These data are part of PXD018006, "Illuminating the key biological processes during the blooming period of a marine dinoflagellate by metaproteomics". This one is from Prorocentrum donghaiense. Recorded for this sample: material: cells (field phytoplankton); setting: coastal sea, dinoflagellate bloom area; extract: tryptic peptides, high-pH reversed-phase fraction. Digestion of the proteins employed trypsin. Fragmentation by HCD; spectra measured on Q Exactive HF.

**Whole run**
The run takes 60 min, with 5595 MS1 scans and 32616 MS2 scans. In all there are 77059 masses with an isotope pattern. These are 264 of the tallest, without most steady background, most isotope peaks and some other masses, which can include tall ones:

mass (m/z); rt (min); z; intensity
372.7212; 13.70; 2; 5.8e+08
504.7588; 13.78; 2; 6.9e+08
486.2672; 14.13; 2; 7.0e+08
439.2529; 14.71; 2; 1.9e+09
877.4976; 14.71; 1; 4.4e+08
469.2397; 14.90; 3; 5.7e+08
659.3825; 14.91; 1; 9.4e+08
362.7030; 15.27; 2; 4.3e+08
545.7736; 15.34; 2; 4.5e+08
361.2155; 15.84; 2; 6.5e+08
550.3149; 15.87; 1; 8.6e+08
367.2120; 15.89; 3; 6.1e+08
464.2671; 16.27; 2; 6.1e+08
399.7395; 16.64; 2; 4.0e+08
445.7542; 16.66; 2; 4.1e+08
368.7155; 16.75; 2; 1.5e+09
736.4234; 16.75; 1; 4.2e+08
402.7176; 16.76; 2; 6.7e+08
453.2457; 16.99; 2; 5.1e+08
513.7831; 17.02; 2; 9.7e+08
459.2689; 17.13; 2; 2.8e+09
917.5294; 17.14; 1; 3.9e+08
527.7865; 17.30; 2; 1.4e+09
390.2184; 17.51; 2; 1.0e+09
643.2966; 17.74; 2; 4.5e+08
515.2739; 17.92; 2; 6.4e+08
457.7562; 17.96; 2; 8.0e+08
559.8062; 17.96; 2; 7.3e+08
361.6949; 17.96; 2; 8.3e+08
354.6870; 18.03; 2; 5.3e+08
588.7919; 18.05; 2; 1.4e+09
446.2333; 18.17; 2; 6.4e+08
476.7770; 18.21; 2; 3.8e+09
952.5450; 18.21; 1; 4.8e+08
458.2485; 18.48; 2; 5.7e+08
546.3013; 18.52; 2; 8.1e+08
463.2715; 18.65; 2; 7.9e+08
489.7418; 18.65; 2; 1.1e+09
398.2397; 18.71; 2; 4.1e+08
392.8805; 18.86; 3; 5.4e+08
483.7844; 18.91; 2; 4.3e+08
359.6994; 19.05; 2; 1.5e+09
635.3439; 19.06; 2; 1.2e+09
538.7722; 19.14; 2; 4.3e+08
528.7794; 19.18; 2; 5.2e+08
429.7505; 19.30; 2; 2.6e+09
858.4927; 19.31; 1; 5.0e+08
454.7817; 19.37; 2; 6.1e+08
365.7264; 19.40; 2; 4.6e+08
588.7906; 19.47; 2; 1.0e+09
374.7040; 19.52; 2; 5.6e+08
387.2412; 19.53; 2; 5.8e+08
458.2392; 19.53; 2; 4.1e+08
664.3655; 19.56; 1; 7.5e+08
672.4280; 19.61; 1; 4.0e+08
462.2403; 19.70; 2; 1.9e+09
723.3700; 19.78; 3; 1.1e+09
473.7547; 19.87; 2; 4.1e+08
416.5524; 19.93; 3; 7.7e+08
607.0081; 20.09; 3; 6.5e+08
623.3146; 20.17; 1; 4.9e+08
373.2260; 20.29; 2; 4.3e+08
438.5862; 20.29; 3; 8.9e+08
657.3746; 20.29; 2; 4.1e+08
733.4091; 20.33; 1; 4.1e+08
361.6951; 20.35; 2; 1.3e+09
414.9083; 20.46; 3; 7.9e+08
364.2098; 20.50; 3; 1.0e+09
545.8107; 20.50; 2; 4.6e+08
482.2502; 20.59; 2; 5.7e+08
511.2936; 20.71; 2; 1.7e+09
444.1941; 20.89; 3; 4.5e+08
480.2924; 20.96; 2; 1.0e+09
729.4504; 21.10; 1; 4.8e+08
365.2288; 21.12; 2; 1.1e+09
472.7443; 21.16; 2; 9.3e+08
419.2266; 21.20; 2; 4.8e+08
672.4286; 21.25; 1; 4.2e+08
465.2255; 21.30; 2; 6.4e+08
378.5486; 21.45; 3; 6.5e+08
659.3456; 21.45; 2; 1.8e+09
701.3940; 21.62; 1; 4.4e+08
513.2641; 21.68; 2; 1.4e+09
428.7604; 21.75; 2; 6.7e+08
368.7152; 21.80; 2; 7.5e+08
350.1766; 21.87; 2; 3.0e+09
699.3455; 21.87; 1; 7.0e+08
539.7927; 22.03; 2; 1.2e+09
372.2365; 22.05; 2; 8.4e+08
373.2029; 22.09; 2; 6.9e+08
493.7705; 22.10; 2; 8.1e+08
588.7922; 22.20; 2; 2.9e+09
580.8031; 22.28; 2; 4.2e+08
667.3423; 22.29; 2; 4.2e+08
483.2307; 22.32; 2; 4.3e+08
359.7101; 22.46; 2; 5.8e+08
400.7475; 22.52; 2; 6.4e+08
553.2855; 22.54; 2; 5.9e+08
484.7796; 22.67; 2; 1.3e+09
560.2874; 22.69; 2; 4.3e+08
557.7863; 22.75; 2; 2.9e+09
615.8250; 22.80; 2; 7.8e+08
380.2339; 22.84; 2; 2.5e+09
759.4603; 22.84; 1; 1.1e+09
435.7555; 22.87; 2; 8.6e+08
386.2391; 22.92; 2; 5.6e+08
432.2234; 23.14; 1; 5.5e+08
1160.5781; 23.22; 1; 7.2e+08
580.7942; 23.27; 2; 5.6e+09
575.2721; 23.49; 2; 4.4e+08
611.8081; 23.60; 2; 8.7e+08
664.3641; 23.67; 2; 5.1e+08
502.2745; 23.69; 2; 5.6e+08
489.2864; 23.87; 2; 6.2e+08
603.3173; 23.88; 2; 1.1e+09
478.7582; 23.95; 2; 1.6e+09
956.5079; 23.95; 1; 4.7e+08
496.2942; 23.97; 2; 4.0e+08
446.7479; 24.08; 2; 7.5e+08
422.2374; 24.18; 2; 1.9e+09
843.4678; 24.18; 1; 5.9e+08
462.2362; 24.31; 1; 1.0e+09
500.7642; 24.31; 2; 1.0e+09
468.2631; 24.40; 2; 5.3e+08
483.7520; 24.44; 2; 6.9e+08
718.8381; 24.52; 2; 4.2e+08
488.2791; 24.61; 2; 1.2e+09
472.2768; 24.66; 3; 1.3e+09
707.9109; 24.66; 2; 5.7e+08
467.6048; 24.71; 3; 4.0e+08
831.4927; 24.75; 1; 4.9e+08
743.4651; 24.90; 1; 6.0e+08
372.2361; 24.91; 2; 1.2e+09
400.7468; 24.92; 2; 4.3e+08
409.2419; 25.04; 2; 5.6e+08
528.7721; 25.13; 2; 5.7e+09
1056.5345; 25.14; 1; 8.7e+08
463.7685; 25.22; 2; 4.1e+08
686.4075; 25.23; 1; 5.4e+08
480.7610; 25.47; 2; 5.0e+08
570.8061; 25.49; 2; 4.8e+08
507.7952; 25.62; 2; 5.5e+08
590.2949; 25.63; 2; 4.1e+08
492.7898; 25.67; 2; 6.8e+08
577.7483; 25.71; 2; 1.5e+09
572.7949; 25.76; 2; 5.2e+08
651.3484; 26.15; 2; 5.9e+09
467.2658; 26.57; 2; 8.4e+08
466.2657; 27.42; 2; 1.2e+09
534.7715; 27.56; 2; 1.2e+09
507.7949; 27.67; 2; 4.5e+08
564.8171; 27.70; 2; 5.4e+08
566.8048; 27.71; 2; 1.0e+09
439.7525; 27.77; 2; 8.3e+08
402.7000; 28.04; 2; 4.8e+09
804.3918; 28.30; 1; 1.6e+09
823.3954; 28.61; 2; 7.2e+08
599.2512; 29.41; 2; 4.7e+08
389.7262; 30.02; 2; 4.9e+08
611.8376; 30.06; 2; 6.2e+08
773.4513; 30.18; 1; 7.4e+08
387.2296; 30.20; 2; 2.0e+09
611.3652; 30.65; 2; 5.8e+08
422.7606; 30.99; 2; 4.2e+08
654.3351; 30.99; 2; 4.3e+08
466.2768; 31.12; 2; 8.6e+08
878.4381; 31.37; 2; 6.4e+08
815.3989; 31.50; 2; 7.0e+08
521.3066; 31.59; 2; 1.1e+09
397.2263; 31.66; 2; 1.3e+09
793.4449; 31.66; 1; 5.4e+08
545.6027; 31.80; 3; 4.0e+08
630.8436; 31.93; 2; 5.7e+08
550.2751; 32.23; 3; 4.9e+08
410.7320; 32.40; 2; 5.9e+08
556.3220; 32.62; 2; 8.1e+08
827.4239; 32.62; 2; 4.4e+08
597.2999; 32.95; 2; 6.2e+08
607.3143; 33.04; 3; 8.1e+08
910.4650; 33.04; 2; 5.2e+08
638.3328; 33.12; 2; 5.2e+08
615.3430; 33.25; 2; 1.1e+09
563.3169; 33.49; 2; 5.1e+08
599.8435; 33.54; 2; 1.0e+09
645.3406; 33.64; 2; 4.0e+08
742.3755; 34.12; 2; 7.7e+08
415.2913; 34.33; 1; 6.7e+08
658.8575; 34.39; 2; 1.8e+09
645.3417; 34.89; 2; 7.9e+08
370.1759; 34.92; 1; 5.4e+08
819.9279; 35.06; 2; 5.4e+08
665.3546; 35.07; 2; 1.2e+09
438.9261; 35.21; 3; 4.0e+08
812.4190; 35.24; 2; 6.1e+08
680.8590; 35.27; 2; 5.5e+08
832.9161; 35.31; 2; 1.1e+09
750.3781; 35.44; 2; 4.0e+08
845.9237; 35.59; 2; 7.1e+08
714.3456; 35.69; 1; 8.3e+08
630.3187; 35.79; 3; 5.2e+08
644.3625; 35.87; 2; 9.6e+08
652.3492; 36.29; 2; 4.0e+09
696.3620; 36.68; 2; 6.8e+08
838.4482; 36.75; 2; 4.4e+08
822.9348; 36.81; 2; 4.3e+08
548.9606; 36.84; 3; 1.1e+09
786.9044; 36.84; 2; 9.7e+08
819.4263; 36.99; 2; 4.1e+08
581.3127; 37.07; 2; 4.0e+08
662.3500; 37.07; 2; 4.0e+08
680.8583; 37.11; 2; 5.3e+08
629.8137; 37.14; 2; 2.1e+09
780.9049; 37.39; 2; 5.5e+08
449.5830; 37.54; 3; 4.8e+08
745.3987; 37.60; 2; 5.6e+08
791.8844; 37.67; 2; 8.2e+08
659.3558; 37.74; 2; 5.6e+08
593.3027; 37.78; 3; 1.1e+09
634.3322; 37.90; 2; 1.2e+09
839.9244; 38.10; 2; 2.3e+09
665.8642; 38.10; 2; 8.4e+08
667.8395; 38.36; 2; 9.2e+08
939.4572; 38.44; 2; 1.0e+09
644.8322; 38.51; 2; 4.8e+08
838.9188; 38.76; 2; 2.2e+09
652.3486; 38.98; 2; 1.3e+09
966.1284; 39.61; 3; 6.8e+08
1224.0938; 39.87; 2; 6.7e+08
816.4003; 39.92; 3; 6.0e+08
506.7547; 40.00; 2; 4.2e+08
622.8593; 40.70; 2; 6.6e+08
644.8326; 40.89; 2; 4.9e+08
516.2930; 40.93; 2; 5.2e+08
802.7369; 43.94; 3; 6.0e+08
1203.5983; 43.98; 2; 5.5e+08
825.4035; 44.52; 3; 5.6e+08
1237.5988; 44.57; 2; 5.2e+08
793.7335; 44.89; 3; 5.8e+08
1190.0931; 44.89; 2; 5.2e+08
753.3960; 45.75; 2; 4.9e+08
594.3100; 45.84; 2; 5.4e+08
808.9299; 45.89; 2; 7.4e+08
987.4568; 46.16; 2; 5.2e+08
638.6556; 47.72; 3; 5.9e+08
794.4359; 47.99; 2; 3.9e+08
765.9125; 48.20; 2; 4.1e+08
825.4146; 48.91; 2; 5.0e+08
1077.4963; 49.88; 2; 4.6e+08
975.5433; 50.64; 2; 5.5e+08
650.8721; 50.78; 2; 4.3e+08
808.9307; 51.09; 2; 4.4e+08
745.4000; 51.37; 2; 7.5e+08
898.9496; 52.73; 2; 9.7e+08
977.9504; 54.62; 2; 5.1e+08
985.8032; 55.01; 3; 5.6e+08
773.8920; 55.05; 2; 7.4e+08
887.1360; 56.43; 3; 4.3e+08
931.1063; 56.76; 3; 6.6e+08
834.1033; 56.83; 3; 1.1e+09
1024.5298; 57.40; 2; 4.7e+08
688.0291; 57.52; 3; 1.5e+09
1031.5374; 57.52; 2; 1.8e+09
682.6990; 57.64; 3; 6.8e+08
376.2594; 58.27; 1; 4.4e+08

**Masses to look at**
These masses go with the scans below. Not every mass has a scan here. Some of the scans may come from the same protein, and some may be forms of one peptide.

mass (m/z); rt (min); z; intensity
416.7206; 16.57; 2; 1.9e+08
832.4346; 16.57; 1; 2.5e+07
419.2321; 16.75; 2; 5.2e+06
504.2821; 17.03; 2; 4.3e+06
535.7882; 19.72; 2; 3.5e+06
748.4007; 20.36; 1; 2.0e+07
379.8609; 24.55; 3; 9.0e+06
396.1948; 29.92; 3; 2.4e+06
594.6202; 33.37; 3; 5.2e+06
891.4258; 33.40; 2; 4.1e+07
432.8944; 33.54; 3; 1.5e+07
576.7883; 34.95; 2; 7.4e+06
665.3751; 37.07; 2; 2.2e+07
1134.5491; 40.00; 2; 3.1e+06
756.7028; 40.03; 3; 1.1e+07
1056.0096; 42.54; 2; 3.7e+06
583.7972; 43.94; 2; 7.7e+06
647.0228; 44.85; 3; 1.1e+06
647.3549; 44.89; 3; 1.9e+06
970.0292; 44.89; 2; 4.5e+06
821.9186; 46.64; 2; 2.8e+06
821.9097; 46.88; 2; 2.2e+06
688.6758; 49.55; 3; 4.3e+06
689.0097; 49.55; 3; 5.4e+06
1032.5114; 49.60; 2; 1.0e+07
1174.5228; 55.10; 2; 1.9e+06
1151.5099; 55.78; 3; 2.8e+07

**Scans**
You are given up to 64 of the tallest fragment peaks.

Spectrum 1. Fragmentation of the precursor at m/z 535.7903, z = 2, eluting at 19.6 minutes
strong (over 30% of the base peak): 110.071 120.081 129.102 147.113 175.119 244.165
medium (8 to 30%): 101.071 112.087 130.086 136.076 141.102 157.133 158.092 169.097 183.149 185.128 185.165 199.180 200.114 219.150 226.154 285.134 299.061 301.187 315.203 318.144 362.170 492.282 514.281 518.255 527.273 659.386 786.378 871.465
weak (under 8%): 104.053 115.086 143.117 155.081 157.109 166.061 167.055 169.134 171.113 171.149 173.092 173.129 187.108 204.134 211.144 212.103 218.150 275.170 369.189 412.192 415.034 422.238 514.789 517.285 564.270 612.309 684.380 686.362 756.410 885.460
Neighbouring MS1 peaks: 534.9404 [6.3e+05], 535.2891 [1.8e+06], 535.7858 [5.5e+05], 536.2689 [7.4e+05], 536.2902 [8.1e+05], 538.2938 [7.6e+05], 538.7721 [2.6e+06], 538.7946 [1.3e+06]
Call: APQDGKGRGGK
Conf.: doubtful
Not ruled out: (+43.01)-RPDLVNTGR [doubtful]
Different peptides fit this precursor.
Peak assignments under the best match: imm Q = 101.071, imm R-NH3 = 112.087, y1-H2O = 129.102, y1-NH3 = 130.086, a2 = 141.102, y1 = 147.113, b2 = 169.097, y2-NH3 = 187.108, y2 = 204.134, parent-NH3++ = 527.273, y7 = 659.386, y8-H2O = 756.410, y9-NH3 = 885.460

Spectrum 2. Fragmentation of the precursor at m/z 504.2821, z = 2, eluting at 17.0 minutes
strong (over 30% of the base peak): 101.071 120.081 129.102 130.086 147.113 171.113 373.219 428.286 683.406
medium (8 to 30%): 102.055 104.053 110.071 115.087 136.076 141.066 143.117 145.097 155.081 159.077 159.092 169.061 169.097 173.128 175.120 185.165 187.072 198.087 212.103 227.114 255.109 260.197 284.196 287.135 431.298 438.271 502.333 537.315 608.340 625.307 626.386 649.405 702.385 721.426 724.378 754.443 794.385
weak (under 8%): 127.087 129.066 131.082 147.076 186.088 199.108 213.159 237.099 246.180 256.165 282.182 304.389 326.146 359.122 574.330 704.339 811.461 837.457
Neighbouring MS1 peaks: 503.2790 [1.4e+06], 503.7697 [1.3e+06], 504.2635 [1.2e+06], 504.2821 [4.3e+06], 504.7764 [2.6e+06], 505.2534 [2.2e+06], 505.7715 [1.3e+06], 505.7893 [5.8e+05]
Call: AVLVHDPTR
Conf.: tentative
From: Uncharacterized protein (PCOR1329_LOCUS41175, A0ABN9TQ29, Prorocentrum cordatum), if the peptide is right
Peak assignments: imm H = 110.071, a2 = 143.117, b2 = 171.113, y1 = 175.120, b3 = 284.196, y3 = 373.219, y5 = 625.307, y6 = 724.378, y7 = 837.457

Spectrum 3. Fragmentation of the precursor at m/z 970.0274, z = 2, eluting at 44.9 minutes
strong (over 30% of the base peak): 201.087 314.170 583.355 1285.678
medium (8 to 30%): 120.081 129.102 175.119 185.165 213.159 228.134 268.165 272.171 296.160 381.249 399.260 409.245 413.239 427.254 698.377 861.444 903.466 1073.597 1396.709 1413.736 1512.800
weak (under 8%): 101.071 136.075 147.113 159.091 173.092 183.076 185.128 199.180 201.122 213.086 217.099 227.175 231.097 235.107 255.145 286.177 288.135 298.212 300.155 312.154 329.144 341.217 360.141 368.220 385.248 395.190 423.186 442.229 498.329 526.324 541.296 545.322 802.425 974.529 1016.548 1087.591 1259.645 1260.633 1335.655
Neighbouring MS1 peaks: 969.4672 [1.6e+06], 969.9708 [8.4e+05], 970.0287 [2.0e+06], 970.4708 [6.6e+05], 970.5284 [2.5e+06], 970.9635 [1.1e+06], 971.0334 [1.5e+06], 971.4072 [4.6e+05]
Call: EAIIVQPDVIYDPTLPR
Conf.: confident
From: TFIIS-type domain-containing protein (PCOR1329_LOCUS74602, A0ABN9XDT5, Prorocentrum cordatum)
Peak assignments: imm Q = 101.071, imm Y = 136.075, a2 = 173.092, y1 = 175.119, b2-H2O = 183.076, internal-AI = 185.128, internal-IV-CO = 185.165, internal-II-CO = 199.180, b2 = 201.087, internal-PD = 213.086, internal-IV = 213.159, internal-II = 227.175, internal-VQ = 228.134, y2-NH3 = 255.145, y2 = 272.171, a3 = 286.177, b3-H2O = 296.160, internal-AII = 298.212, internal-PDV = 312.154, b3 = 314.170, internal-IVQ = 341.217, a4 = 399.260, b4-H2O = 409.245, b4 = 427.254, a5 = 498.329, b5 = 526.324, y5 = 583.355, y6 = 698.377, y7 = 861.444, y8 = 974.529, y9 = 1073.597, y11 = 1285.678, y12-NH3 = 1396.709, y12 = 1413.736, y13 = 1512.800

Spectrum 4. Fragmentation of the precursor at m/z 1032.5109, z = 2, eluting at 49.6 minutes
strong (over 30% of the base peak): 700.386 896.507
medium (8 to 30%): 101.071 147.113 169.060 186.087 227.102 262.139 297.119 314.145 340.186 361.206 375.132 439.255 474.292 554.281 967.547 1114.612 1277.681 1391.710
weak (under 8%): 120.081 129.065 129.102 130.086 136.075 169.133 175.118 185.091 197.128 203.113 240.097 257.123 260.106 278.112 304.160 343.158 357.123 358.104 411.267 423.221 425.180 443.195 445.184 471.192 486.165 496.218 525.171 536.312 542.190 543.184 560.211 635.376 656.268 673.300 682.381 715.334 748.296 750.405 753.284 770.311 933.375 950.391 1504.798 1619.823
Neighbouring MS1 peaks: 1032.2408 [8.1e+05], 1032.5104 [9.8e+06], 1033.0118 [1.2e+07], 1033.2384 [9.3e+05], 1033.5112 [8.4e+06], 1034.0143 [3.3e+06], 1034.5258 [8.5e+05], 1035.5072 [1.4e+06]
Call: GQQMDLNYFAPVPELVDK
Conf.: confident
From: a variant or close relative of GS catalytic domain-containing protein (PCOR1329_LOCUS14137, A0ABN9QTQ1, Prorocentrum cordatum)
Peak assignments: imm Q = 101.071, imm F = 120.081, y1-H2O = 129.102, y1-NH3 = 130.086, imm Y = 136.075, y1 = 147.113, b2-NH3 = 169.060, internal-PV-CO = 169.133, b2 = 186.087, internal-PV = 197.128, internal-PE = 227.102, internal-QQ = 257.123, internal-QM = 260.106, y2 = 262.139, internal-NY = 278.112, b3-NH3 = 297.119, b3 = 314.145, internal-PEL = 340.186, internal-DLN = 343.158, y3 = 361.206, internal-QMD = 375.132, internal-PVPE = 423.221, internal-NYF = 425.180, internal-VPEL = 439.255, b4 = 445.184, y4 = 474.292, internal-NYFA = 496.218, b5-NH3 = 543.184, internal-PELVD = 554.281, b5 = 560.211, internal-PVPELV = 635.376, b6-NH3 = 656.268, b6 = 673.300, y6-H2O = 682.381, y6 = 700.386, b7-NH3 = 770.311, y8 = 896.507, b8-NH3 = 933.375, b8 = 950.391, y9 = 967.547, y10 = 1114.612, y11 = 1277.681, y12 = 1391.710, y13 = 1504.798, y14 = 1619.823

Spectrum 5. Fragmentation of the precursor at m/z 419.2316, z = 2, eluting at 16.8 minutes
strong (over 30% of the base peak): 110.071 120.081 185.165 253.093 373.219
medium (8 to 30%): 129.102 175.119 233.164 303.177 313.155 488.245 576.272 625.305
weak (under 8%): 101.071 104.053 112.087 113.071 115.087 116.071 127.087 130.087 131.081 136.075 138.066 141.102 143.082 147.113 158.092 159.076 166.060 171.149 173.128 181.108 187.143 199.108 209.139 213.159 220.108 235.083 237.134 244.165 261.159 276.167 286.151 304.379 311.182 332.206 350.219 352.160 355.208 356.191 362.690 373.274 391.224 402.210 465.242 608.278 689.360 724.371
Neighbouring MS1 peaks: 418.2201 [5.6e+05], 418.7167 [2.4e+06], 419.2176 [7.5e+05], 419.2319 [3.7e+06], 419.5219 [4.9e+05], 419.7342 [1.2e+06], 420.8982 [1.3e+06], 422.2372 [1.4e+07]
Call: LVHDPTR
Conf.: confident
From: Uncharacterized protein (PCOR1329_LOCUS41175, A0ABN9TQ29, Prorocentrum cordatum)
Peak assignments: imm H = 110.071, imm R-NH3 = 112.087, y1-NH3 = 158.092, y1 = 175.119, a2 = 185.165, internal-PT = 199.108, internal-VH-CO = 209.139, b2 = 213.159, internal-VH = 237.134, internal-HD = 253.093, y2 = 276.167, y5++ = 313.155, b3-H2O = 332.206, b3 = 350.219, internal-VHD = 352.160, y3-H2O = 355.208, y3-NH3 = 356.191, y6++ = 362.690, y3 = 373.219, b4 = 465.242, y4 = 488.245, y5-NH3 = 608.278, y5 = 625.305, y6 = 724.371

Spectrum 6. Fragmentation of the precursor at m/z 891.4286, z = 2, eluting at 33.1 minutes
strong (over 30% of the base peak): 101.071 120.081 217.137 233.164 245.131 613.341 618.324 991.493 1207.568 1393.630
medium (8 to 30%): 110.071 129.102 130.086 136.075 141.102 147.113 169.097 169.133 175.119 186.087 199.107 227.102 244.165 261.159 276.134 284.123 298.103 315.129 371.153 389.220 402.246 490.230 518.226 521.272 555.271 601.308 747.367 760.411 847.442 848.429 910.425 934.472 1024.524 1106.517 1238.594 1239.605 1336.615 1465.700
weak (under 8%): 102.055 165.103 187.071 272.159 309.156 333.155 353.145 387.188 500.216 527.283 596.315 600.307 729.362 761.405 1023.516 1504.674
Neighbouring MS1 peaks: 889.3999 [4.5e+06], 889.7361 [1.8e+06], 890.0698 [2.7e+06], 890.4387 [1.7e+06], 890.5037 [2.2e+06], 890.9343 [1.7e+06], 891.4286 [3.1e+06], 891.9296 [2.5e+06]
Call: LFQGETDGSSFPNGGLR
Conf.: confident
From: GS catalytic domain-containing protein (PCOR1329_LOCUS14137, A0ABN9QTQ1, Prorocentrum cordatum)
Peak assignments: imm Q = 101.071, imm E = 102.055, imm F = 120.081, y1 = 175.119, internal-QG = 186.087, internal-GE = 187.071, a2 = 233.164, b2 = 261.159, internal-FQ = 276.134, internal-QGE = 315.129, internal-FQG = 333.155, b3 = 389.220, y4 = 402.246, y6-NH3 = 596.315, y6 = 613.341, y7 = 760.411, y8 = 847.442, y9 = 934.472, y10 = 991.493, y11 = 1106.517, y12 = 1207.568, y13 = 1336.615, y14 = 1393.630, y15-NH3 = 1504.674

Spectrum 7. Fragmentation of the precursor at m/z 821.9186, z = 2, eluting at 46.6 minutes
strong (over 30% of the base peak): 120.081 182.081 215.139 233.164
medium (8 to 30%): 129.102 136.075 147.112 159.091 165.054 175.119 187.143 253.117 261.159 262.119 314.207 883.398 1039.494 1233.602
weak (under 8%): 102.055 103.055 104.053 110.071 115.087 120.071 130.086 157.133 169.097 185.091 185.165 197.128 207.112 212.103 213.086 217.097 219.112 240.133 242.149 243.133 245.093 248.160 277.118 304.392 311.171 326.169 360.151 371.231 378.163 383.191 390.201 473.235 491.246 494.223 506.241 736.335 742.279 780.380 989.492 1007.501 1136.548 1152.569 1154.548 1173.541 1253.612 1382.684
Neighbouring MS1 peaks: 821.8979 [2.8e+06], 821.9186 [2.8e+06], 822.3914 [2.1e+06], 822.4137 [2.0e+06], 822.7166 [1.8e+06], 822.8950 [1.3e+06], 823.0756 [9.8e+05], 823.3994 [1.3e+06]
Call: LFETLGVFTEEETK
Conf.: fairly confident
From: GS catalytic domain-containing protein (PCOR1329_LOCUS14137, A0ABN9QTQ1, Prorocentrum cordatum)
Peak assignments: imm E = 102.055, imm F = 120.081, y1-H2O = 129.102, y1-NH3 = 130.086, y1 = 147.112, internal-TL-CO = 187.143, internal-TL-H2O = 197.128, internal-TL = 215.139, a2 = 233.164, y2 = 248.160, b2 = 261.159, internal-FE = 277.118, internal-FET-H2O = 360.151, internal-FET = 378.163, b3 = 390.201, b4-H2O = 473.235, b4 = 491.246, y4 = 506.241, y6 = 736.335, y7 = 883.398, y9 = 1039.494, y10 = 1152.569, y11 = 1253.612, y12 = 1382.684

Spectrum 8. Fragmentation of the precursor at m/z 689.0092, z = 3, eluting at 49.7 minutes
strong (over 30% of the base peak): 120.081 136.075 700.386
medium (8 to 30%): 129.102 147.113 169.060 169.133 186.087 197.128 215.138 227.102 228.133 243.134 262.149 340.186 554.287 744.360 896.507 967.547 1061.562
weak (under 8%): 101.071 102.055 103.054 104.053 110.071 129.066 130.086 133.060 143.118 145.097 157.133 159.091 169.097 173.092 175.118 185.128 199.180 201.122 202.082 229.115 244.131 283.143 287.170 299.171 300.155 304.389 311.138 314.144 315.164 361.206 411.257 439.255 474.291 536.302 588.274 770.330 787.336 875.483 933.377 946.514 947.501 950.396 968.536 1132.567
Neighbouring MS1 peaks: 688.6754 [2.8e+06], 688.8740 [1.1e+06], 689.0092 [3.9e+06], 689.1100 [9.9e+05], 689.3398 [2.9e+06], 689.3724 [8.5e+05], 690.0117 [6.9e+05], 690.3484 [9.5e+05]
Call: GQQMDLNYFAPVPELVDK isolated at M+1
Conf.: confident
From: a variant or close relative of GS catalytic domain-containing protein (PCOR1329_LOCUS14137, A0ABN9QTQ1, Prorocentrum cordatum)
Peak assignments: imm Q = 101.071, imm E = 102.055, imm M = 104.053, imm F = 120.081, y1-H2O = 129.102, y1-NH3 = 130.086, imm Y = 136.075, y1 = 147.113, b2-NH3 = 169.060, internal-AP = 169.097, internal-PV-CO = 169.133, b2 = 186.087, internal-PV = 197.128, internal-EL-CO = 215.138, internal-PE = 227.102, internal-LN = 228.133, internal-EL = 243.134, y2-H2O = 244.131, internal-YF-CO = 283.143, internal-YF = 311.138, b3 = 314.144, internal-PEL = 340.186, y3 = 361.206, internal-VPEL = 439.255, y4 = 474.291, internal-PVPEL = 536.302, y6 = 700.386, b7 = 787.336, y8 = 896.507, b8-NH3 = 933.377, b8 = 950.396, y9 = 967.547

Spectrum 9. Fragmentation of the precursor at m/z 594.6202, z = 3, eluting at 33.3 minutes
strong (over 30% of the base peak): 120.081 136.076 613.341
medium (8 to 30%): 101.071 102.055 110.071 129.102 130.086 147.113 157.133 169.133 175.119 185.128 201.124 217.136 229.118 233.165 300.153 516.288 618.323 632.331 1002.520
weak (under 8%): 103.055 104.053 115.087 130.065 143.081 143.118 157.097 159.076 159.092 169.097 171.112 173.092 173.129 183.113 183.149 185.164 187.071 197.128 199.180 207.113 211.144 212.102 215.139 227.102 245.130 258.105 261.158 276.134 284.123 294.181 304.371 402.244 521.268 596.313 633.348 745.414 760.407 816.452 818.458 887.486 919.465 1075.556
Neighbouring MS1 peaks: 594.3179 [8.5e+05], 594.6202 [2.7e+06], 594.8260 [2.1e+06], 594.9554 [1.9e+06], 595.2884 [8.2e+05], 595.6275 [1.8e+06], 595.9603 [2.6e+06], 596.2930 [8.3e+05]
Same neutral mass as scan 6, in a different charge state and at about the same time. Recurring here: that scan's b2, y1, y4, y6 and y7.
Call: LFQGETDGSSFPNGGLR
Conf.: fairly confident
From: GS catalytic domain-containing protein (PCOR1329_LOCUS14137, A0ABN9QTQ1, Prorocentrum cordatum)
Peak assignments: imm Q = 101.071, imm E = 102.055, imm F = 120.081, y1 = 175.119, a2 = 233.165, b2 = 261.158, y4 = 402.244, y5 = 516.288, y6-NH3 = 596.313, y6 = 613.341, y7 = 760.407

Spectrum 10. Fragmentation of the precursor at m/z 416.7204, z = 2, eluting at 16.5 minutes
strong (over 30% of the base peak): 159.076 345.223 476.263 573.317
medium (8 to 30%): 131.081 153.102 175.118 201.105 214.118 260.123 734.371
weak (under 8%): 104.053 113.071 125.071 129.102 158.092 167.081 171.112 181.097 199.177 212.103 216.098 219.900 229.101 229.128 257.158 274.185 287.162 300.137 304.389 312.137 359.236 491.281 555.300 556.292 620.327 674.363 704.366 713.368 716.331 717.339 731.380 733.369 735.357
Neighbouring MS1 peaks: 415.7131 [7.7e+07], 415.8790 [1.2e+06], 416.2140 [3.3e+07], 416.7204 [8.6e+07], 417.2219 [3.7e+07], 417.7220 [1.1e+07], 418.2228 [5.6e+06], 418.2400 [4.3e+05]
Call: TGTPMAVR
Conf.: confident
From: a variant or close relative of GS catalytic domain-containing protein (PCOR1329_LOCUS14137, A0ABN9QTQ1, Prorocentrum cordatum)
Peak assignments: imm M = 104.053, a2 = 131.081, y1-NH3 = 158.092, b2 = 159.076, internal-AV = 171.112, y1 = 175.118, internal-PM-CO = 201.105, internal-PM = 229.101, y2-NH3 = 257.158, b3 = 260.123, y2 = 274.185, y5++ = 287.162, internal-PMA = 300.137, y3 = 345.223, y4 = 476.263, y5-NH3 = 556.292, y5 = 573.317, y6 = 674.363, y7-H2O = 713.368, y7 = 731.380

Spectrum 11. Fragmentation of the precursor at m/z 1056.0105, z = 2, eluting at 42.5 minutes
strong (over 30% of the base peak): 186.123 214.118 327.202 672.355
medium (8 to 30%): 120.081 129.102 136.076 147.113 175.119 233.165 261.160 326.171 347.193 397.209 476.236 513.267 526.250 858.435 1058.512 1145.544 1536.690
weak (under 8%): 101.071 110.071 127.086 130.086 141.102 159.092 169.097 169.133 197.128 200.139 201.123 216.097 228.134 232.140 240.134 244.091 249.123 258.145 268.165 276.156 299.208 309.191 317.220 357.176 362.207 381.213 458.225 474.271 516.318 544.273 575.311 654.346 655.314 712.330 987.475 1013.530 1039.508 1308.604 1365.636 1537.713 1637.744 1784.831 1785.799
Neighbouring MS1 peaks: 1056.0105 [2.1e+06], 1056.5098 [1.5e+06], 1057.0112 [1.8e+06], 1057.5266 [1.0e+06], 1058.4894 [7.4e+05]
Call: NVIFTGNGYSAEWPVEAEK
Conf.: confident
From: GS catalytic domain-containing protein (PCOR1329_LOCUS14137, A0ABN9QTQ1, Prorocentrum cordatum)
Peak assignments: imm F = 120.081, y1-H2O = 129.102, y1-NH3 = 130.086, imm Y = 136.076, y1 = 147.113, imm W = 159.092, internal-PV-CO = 169.133, a2 = 186.123, internal-PV = 197.128, b2 = 214.118, internal-IF-CO = 233.165, internal-FT = 249.123, y2-H2O = 258.145, internal-IF = 261.160, y2 = 276.156, a3 = 299.208, b3-H2O = 309.191, internal-PVE = 326.171, b3 = 327.202, y3 = 347.193, internal-IFT = 362.207, internal-PVEA = 397.209, y4-H2O = 458.225, b4 = 474.271, y4 = 476.236, internal-PVEAE = 526.250, b5 = 575.311, y6-H2O = 654.346, y6 = 672.355, y7 = 858.435, y8 = 987.475, y9 = 1058.512, y10 = 1145.544, y11 = 1308.604, y12 = 1365.636, y15 = 1637.744

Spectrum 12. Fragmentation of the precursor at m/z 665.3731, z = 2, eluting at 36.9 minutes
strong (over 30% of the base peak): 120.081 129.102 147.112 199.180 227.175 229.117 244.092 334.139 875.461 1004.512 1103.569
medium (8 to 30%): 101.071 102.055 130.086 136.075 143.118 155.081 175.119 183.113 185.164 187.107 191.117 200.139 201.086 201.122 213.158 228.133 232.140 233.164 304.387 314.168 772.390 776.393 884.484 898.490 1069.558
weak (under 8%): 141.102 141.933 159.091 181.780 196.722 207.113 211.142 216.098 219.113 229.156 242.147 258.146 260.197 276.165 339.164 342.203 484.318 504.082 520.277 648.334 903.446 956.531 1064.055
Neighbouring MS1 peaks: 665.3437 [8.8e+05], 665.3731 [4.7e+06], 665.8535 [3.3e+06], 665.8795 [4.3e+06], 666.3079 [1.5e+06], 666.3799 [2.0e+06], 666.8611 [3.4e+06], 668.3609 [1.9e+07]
Call: LLVEVQQEMLK
Conf.: confident
From: GS catalytic domain-containing protein (PCOR1329_LOCUS14137, A0ABN9QTQ1, Prorocentrum cordatum)
Peak assignments: imm Q = 101.071, imm E = 102.055, y1-H2O = 129.102, y1-NH3 = 130.086, y1 = 147.112, a2 = 199.180, b2 = 227.175, y2 = 260.197, internal-LVE = 342.203, y4 = 520.277, y5 = 648.334, y6 = 776.393, y7 = 875.461, y8 = 1004.512, y9 = 1103.569

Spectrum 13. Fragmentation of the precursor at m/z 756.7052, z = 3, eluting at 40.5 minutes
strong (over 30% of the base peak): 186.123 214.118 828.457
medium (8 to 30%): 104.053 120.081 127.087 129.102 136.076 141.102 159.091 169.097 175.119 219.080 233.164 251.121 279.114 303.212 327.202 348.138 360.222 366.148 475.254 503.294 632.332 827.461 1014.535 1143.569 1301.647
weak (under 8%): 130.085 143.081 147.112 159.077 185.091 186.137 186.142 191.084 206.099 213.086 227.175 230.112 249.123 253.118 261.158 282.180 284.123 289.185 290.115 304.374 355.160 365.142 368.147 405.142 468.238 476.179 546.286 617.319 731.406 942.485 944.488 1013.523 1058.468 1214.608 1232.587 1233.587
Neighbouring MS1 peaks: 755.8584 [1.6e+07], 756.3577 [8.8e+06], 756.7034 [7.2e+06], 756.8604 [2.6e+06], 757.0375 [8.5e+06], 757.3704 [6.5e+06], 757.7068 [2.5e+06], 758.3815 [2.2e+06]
Call: NVIFTGN(+0.98)GYSAEWPVEAEKR
Conf.: leaning
Not ruled out: NVIFTGNGYSAEWPVEAEKR isolated at M+1 [doubtful]
Either deamidation, or the instrument picked a heavier isotope.
From: GS catalytic domain-containing protein (PCOR1329_LOCUS14137, A0ABN9QTQ1, Prorocentrum cordatum)
Peak assignments under the best match: imm F = 120.081, imm Y = 136.076, internal-TG = 159.077, imm W = 159.091, y1 = 175.119, a2 = 186.123, b2 = 214.118, internal-IF-CO = 233.164, internal-FT = 249.123, internal-IF = 261.158, y2 = 303.212, b3 = 327.202, y4 = 503.294, b6 = 632.332, y6 = 731.406, y7 = 828.457, y8 = 1014.535, y9 = 1143.569, y10 = 1214.608, y11 = 1301.647

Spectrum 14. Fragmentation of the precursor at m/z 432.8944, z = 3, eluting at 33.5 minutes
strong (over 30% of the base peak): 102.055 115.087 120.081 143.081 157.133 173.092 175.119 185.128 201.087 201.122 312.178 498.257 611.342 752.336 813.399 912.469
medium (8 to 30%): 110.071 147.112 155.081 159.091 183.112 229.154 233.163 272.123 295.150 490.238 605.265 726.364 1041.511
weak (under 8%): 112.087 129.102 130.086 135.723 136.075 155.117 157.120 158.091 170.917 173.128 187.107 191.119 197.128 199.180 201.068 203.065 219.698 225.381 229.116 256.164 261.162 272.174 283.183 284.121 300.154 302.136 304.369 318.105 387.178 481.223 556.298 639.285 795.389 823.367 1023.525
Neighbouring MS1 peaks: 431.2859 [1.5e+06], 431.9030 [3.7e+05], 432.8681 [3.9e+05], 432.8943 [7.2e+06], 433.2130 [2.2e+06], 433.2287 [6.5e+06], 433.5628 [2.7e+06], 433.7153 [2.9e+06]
Call: LAAEVSDLWHR
Conf.: confident
From: VDE lipocalin domain-containing protein (PCOR1329_LOCUS48686, A0ABN9UI66, Prorocentrum cordatum)
Peak assignments: imm E = 102.055, imm H = 110.071, imm R-NH3 = 112.087, internal-AA-CO = 115.087, internal-AA = 143.081, a2 = 157.133, y1-NH3 = 158.091, imm W = 159.091, internal-AE-CO = 173.092, y1 = 175.119, b2 = 185.128, internal-VS = 187.107, internal-AE = 201.087, internal-EV-CO = 201.122, internal-SD = 203.065, internal-EV = 229.116, b3 = 256.164, internal-AAE = 272.123, y2-NH3 = 295.150, internal-AEV = 300.154, internal-VSD = 302.136, y2 = 312.178, y3 = 498.257, y4 = 611.342, y5 = 726.364, y6-H2O = 795.389, y6 = 813.399, y7 = 912.469, y8 = 1041.511

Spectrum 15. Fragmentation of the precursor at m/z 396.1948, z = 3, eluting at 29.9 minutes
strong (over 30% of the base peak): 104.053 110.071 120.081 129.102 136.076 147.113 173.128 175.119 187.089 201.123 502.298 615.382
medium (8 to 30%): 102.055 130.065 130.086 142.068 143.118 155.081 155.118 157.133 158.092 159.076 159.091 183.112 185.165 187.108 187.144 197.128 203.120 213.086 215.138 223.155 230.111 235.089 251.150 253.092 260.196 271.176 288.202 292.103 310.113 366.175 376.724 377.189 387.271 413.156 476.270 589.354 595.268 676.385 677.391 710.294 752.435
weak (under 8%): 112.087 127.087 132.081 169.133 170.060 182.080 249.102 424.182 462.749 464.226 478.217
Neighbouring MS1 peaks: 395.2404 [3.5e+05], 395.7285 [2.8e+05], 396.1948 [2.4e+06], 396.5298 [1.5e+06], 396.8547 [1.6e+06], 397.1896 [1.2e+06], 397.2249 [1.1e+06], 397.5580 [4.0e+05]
Call: MMGDHLDVLR
Conf.: confident
From: CN hydrolase domain-containing protein (PCOR1329_LOCUS35759, A0ABN9T5G7, Prorocentrum cordatum)
Peak assignments: imm M = 104.053, imm H = 110.071, imm R-NH3 = 112.087, y1-NH3 = 158.092, y1 = 175.119, y2-NH3 = 271.176, y2 = 288.202, internal-GDH = 310.113, internal-DHL = 366.175, y6++ = 376.724, y3 = 387.271, y8++ = 462.749, y4 = 502.298, y5 = 615.382, y6 = 752.435

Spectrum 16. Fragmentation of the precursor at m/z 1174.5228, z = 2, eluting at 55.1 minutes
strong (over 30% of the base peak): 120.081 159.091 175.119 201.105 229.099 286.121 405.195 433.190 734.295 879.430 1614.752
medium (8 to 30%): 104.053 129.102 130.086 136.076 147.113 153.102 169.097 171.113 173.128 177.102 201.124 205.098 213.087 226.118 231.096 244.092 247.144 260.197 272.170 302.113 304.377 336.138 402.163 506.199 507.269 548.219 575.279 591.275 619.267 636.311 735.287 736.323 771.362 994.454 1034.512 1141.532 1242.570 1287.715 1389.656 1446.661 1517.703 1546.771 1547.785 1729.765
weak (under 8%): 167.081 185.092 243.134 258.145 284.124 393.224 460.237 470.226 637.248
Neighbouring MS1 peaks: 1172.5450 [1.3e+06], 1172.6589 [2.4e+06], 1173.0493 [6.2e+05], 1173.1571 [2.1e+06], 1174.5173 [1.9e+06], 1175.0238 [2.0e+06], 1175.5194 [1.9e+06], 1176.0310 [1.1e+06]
Call: PMGFWDPAGFTFDGSVENFAR
Conf.: confident
From: Uncharacterized protein (PCOR1329_LOCUS41175, A0ABN9TQ29, Prorocentrum cordatum)
Peak assignments: imm M = 104.053, imm F = 120.081, imm W = 159.091, internal-PA = 169.097, y1 = 175.119, internal-GF-CO = 177.102, internal-DP-CO = 185.092, a2 = 201.105, internal-GF = 205.098, internal-DP = 213.087, internal-PAG = 226.118, b2 = 229.099, internal-EN = 244.092, internal-DPA = 284.124, b3 = 286.121, internal-WD = 302.113, internal-MGF = 336.138, y3 = 393.224, a4 = 405.195, b4 = 433.190, internal-GFWD = 506.199, y4 = 507.269, a5 = 591.275, b5 = 619.267, y5 = 636.311, b6 = 734.295, y8 = 879.430, y9 = 994.454, y10 = 1141.532, y11 = 1242.570, y12 = 1389.656, y13 = 1446.661, y14 = 1517.703, y15 = 1614.752, y16 = 1729.765

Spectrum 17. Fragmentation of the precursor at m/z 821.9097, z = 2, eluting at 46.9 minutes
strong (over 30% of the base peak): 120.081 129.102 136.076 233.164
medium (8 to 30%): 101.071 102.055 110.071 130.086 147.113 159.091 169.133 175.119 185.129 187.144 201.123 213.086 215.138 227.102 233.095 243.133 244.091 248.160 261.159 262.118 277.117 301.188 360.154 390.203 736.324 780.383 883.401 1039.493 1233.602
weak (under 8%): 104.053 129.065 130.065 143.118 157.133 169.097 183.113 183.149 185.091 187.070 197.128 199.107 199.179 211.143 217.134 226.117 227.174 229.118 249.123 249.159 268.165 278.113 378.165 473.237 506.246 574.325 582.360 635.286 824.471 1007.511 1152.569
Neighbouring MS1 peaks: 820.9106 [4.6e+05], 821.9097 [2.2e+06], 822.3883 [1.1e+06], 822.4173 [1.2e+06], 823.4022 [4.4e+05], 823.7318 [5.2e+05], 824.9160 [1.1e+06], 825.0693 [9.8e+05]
Same precursor as scan 7 and at about the same time. Recurring here: scan 7's b2, b3, y1, y2, y4, y7, y9 and y10.
Call: LFETLGVFTEEETK
Conf.: fairly confident
From: GS catalytic domain-containing protein (PCOR1329_LOCUS14137, A0ABN9QTQ1, Prorocentrum cordatum)
Peak assignments: imm E = 102.055, imm F = 120.081, y1-H2O = 129.102, y1-NH3 = 130.086, y1 = 147.113, a2 = 233.164, y2 = 248.160, b2 = 261.159, internal-FET-H2O = 360.154, internal-FET = 378.165, b3 = 390.203, b4-H2O = 473.237, y4 = 506.246, y5 = 635.286, y7 = 883.401, y9 = 1039.493, y10 = 1152.569

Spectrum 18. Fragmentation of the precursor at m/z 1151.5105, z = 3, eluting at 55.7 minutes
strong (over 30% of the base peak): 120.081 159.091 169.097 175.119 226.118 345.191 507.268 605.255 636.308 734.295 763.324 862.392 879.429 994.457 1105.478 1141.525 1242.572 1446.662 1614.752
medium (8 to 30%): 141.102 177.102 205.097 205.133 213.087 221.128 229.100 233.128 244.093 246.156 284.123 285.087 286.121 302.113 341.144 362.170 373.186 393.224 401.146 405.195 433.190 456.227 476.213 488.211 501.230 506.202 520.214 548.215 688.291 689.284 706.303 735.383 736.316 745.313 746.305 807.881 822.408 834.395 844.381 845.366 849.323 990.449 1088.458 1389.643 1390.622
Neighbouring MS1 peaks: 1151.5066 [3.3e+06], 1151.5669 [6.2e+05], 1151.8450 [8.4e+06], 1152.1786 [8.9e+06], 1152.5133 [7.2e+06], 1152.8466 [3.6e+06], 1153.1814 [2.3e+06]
Relative to scan 16, the neutral mass is about 1104.48 Da heavier. Recurring here: that scan's y5, y8, y9, y10, y11, y12, y13 and y15.
Call: AFE(+14.02)NETGVQDPMGFWDPAGFTFDGSVENFAR
Conf.: leaning
From: Uncharacterized protein (PCOR1329_LOCUS41175, A0ABN9TQ29, Prorocentrum cordatum), if the peptide is right
Peak assignments: imm F = 120.081, internal-PA-CO = 141.102, imm W = 159.091, internal-PA = 169.097, y1 = 175.119, internal-GF-CO = 177.102, internal-GF = 205.097, internal-DP = 213.087, internal-PAG = 226.118, internal-PM = 229.100, internal-NE = 244.093, y2 = 246.156, internal-DPA = 284.123, internal-PMG = 286.121, internal-WD = 302.113, internal-QDP = 341.144, b3 = 362.170, internal-PAGF = 373.186, y3 = 393.224, internal-DPMG = 401.146, internal-PMGF = 433.190, b4 = 476.213, internal-GFWD = 506.202, y4 = 507.268, b5 = 605.255, y5 = 636.308, b6-H2O = 688.291, b6 = 706.303, internal-PMGFWD = 734.295, y6 = 735.383, b7-H2O = 745.313, b7 = 763.324, y15++ = 807.881, y7 = 822.408, a8 = 834.395, b8-H2O = 844.381, b8-NH3 = 845.366, b8 = 862.392, y8 = 879.429, b9 = 990.449, y9 = 994.457, b10-NH3 = 1088.458, b10 = 1105.478, y10 = 1141.525, y11 = 1242.572, y12 = 1389.643, y13 = 1446.662, y15 = 1614.752

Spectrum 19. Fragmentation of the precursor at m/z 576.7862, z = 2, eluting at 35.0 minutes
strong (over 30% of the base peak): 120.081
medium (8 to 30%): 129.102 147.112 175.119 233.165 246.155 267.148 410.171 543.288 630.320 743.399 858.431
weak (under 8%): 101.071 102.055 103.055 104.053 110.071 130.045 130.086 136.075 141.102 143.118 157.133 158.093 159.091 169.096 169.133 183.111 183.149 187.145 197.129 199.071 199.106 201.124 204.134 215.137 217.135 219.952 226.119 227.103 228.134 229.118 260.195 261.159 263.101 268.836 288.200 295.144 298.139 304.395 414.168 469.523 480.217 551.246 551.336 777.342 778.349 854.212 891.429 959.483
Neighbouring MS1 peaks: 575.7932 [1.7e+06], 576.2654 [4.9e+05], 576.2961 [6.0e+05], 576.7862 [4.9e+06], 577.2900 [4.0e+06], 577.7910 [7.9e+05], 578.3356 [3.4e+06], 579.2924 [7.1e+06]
Call: FFDISPAEAR
Conf.: confident
From: Ketosynthase family 3 (KS3) domain-containing protein (PCOR1329_LOCUS19056, A0ABN9RAI2, Prorocentrum cordatum)
Peak assignments: imm E = 102.055, imm F = 120.081, internal-PA-CO = 141.102, y1-NH3 = 158.093, internal-PA = 169.096, y1 = 175.119, internal-IS-H2O = 183.111, internal-IS = 201.124, internal-DI = 229.118, y2 = 246.155, internal-FD = 263.101, a2 = 267.148, b2 = 295.144, internal-PAE = 298.139, b3 = 410.171, y5 = 543.288, y6 = 630.320, y7 = 743.399, y8 = 858.431

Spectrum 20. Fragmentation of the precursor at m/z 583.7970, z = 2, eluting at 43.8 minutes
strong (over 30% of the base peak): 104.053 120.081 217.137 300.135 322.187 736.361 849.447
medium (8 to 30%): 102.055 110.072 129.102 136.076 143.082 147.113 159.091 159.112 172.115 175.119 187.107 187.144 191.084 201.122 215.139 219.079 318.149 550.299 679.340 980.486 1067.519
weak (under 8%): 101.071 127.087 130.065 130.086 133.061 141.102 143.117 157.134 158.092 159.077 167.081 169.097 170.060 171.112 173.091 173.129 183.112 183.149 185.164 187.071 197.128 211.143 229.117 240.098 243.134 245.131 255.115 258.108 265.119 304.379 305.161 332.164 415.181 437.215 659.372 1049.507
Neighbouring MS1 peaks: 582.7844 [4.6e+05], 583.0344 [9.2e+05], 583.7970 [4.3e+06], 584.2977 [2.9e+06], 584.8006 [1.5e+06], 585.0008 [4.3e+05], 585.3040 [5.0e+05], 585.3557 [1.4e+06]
Call: VSMLGELDFR
Conf.: confident
From: ABC1 atypical kinase-like domain-containing protein (PCOR1329_LOCUS33145, A0ABN9SW45, Prorocentrum cordatum)
Peak assignments: imm E = 102.055, imm M = 104.053, imm F = 120.081, internal-LG-CO = 143.117, y1-NH3 = 158.092, internal-GE-CO = 159.077, a2 = 159.112, b2-H2O = 169.097, internal-LG = 171.112, y1 = 175.119, internal-GE = 187.071, b2 = 187.107, internal-SM-CO = 191.084, internal-LD-CO = 201.122, internal-EL-CO = 215.139, internal-ML-CO = 217.137, internal-SM = 219.079, internal-LD = 229.117, internal-EL = 243.134, internal-ML = 245.131, b3-H2O = 300.135, y2-NH3 = 305.161, b3 = 318.149, y2 = 322.187, internal-SML = 332.164, internal-GELD = 415.181, y3 = 437.215, y4 = 550.299, y5 = 679.340, y6 = 736.361, y7 = 849.447, y8 = 980.486, y9-H2O = 1049.507, y9 = 1067.519

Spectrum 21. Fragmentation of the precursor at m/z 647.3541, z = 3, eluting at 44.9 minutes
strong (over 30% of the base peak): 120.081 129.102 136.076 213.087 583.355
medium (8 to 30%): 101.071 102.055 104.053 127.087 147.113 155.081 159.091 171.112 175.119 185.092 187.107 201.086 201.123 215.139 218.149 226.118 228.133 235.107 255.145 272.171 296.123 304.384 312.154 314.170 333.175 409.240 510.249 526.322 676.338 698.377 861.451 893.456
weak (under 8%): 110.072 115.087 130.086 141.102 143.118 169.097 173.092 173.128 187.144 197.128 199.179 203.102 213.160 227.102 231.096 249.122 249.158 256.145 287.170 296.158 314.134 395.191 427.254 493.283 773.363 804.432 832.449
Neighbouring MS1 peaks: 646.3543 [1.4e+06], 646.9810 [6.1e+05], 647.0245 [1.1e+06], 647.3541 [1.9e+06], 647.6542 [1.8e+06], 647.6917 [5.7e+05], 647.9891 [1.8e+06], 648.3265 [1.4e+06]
Call: EAIIVQPDVIYDPTLPR isolated at M+1
Conf.: fairly confident
Not ruled out: EAIIVQ(+0.98)PDVIYDPTLPR [doubtful]
Either deamidation, or the instrument picked a heavier isotope.
From: TFIIS-type domain-containing protein (PCOR1329_LOCUS74602, A0ABN9XDT5, Prorocentrum cordatum)
Peak assignments under the best match: imm Q = 101.071, a1 = 102.055, imm Y = 136.076, a2 = 173.092, y1 = 175.119, b2 = 201.086, y2-NH3 = 255.145, y2 = 272.171, internal-DPT-H2O = 296.123, b3-H2O = 296.158, internal-PDV = 312.154, internal-DPT = 314.134, b3 = 314.170, b4-H2O = 409.240, b4 = 427.254, b5 = 526.322, y5 = 583.355, y6 = 698.377, y7 = 861.451

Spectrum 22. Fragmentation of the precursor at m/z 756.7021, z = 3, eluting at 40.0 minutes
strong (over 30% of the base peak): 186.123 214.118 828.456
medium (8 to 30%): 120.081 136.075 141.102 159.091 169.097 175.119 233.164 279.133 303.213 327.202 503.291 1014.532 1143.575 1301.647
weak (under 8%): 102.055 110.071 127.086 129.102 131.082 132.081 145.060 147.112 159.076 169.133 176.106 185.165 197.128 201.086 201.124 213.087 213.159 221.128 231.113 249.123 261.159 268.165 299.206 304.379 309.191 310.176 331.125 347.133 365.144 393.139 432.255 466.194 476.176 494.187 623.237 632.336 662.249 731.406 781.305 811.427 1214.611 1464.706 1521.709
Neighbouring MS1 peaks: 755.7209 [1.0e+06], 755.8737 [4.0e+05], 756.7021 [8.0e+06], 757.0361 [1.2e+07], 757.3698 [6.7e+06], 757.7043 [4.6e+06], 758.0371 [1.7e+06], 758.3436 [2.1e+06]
Call: NVIFTGN(+0.98)GYSAEWPVEAEKR
Conf.: fairly confident
From: GS catalytic domain-containing protein (PCOR1329_LOCUS14137, A0ABN9QTQ1, Prorocentrum cordatum)
Peak assignments: imm E = 102.055, imm F = 120.081, internal-TG-CO = 131.082, imm Y = 136.075, internal-TG = 159.076, imm W = 159.091, internal-PV-CO = 169.133, y1 = 175.119, internal-VI-CO = 185.165, a2 = 186.123, internal-PV = 197.128, internal-AE = 201.086, internal-VI = 213.159, b2 = 214.118, internal-FT-CO = 221.128, internal-FT-H2O = 231.113, internal-IF-CO = 233.164, internal-FT = 249.123, internal-IF = 261.159, a3 = 299.206, y2 = 303.213, b3-H2O = 309.191, b3-NH3 = 310.176, b3 = 327.202, internal-TGN(+0.98)G = 331.125, internal-GN(+0.98)GY = 393.139, y3 = 432.255, y4 = 503.291, b6 = 632.336, y6 = 731.406, y7-NH3 = 811.427, y7 = 828.456, y8 = 1014.532, y9 = 1143.575, y10 = 1214.611, y11 = 1301.647, y12 = 1464.706

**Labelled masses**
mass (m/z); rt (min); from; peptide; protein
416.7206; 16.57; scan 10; TGTPMAVR; a variant or close relative of GS catalytic domain-containing protein (A0ABN9QTQ1)
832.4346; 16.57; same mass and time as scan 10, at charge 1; TGTPMAVR; a variant or close relative of GS catalytic domain-containing protein (A0ABN9QTQ1)
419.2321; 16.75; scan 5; LVHDPTR; Uncharacterized protein (A0ABN9TQ29)
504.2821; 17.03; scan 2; AVLVHDPTR (uncertain); Uncharacterized protein (A0ABN9TQ29), if the peptide is right
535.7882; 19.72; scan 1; APQDGKGRGGK (only a guess); -
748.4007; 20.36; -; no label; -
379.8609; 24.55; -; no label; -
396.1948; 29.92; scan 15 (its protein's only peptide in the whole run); MMGDHLDVLR; CN hydrolase domain-containing protein (A0ABN9T5G7) (rests on one peptide)
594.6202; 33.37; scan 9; LFQGETDGSSFPNGGLR; GS catalytic domain-containing protein (A0ABN9QTQ1)
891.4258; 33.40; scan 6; LFQGETDGSSFPNGGLR; GS catalytic domain-containing protein (A0ABN9QTQ1)
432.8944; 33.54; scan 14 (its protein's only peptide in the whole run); LAAEVSDLWHR; VDE lipocalin domain-containing protein (A0ABN9UI66) (rests on one peptide)
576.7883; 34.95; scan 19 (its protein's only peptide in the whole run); FFDISPAEAR; Ketosynthase family 3 (KS3) domain-containing protein (A0ABN9RAI2) (rests on one peptide)
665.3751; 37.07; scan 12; LLVEVQQEMLK; GS catalytic domain-containing protein (A0ABN9QTQ1)
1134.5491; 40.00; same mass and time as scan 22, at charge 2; NVIFTGN(+0.98)GYSAEWPVEAEKR; GS catalytic domain-containing protein (A0ABN9QTQ1)
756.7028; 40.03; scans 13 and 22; NVIFTGN(+0.98)GYSAEWPVEAEKR; GS catalytic domain-containing protein (A0ABN9QTQ1)
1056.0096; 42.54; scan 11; NVIFTGNGYSAEWPVEAEK; GS catalytic domain-containing protein (A0ABN9QTQ1)
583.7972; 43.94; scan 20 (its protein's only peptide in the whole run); VSMLGELDFR; ABC1 atypical kinase-like domain-containing protein (A0ABN9SW45) (rests on one peptide)
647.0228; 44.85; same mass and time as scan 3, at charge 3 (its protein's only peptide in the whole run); EAIIVQPDVIYDPTLPR; TFIIS-type domain-containing protein (A0ABN9XDT5) (rests on one peptide)
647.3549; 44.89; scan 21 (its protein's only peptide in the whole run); EAIIVQPDVIYDPTLPR isolated at M+1; TFIIS-type domain-containing protein (A0ABN9XDT5) (rests on one peptide)
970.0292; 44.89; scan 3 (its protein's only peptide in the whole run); EAIIVQPDVIYDPTLPR; TFIIS-type domain-containing protein (A0ABN9XDT5) (rests on one peptide)
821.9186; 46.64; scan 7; LFETLGVFTEEETK; GS catalytic domain-containing protein (A0ABN9QTQ1)
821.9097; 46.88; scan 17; LFETLGVFTEEETK; GS catalytic domain-containing protein (A0ABN9QTQ1)
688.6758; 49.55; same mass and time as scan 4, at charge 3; GQQMDLNYFAPVPELVDK; a variant or close relative of GS catalytic domain-containing protein (A0ABN9QTQ1)
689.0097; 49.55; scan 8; GQQMDLNYFAPVPELVDK isolated at M+1; a variant or close relative of GS catalytic domain-containing protein (A0ABN9QTQ1)
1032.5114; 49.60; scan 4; GQQMDLNYFAPVPELVDK; a variant or close relative of GS catalytic domain-containing protein (A0ABN9QTQ1)
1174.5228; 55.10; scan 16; PMGFWDPAGFTFDGSVENFAR; Uncharacterized protein (A0ABN9TQ29)
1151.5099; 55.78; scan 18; AFE(+14.02)NETGVQDPMGFWDPAGFTFDGSVENFAR (uncertain); Uncharacterized protein (A0ABN9TQ29), if the peptide is right

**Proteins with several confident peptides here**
- Scans 4, 6, 7, 8, 9, 10, 11, 12, 13, 17 and 22: 7 peptides of GS catalytic domain-containing protein (PCOR1329_LOCUS14137, A0ABN9QTQ1, Prorocentrum cordatum) or of its close relatives.
- Scans 5 and 16: 2 peptides of Uncharacterized protein (PCOR1329_LOCUS41175, A0ABN9TQ29, Prorocentrum cordatum). These scans cover residues 79-99 and 344-350 of its 770 residues. Scans 2 and 18 may belong here too.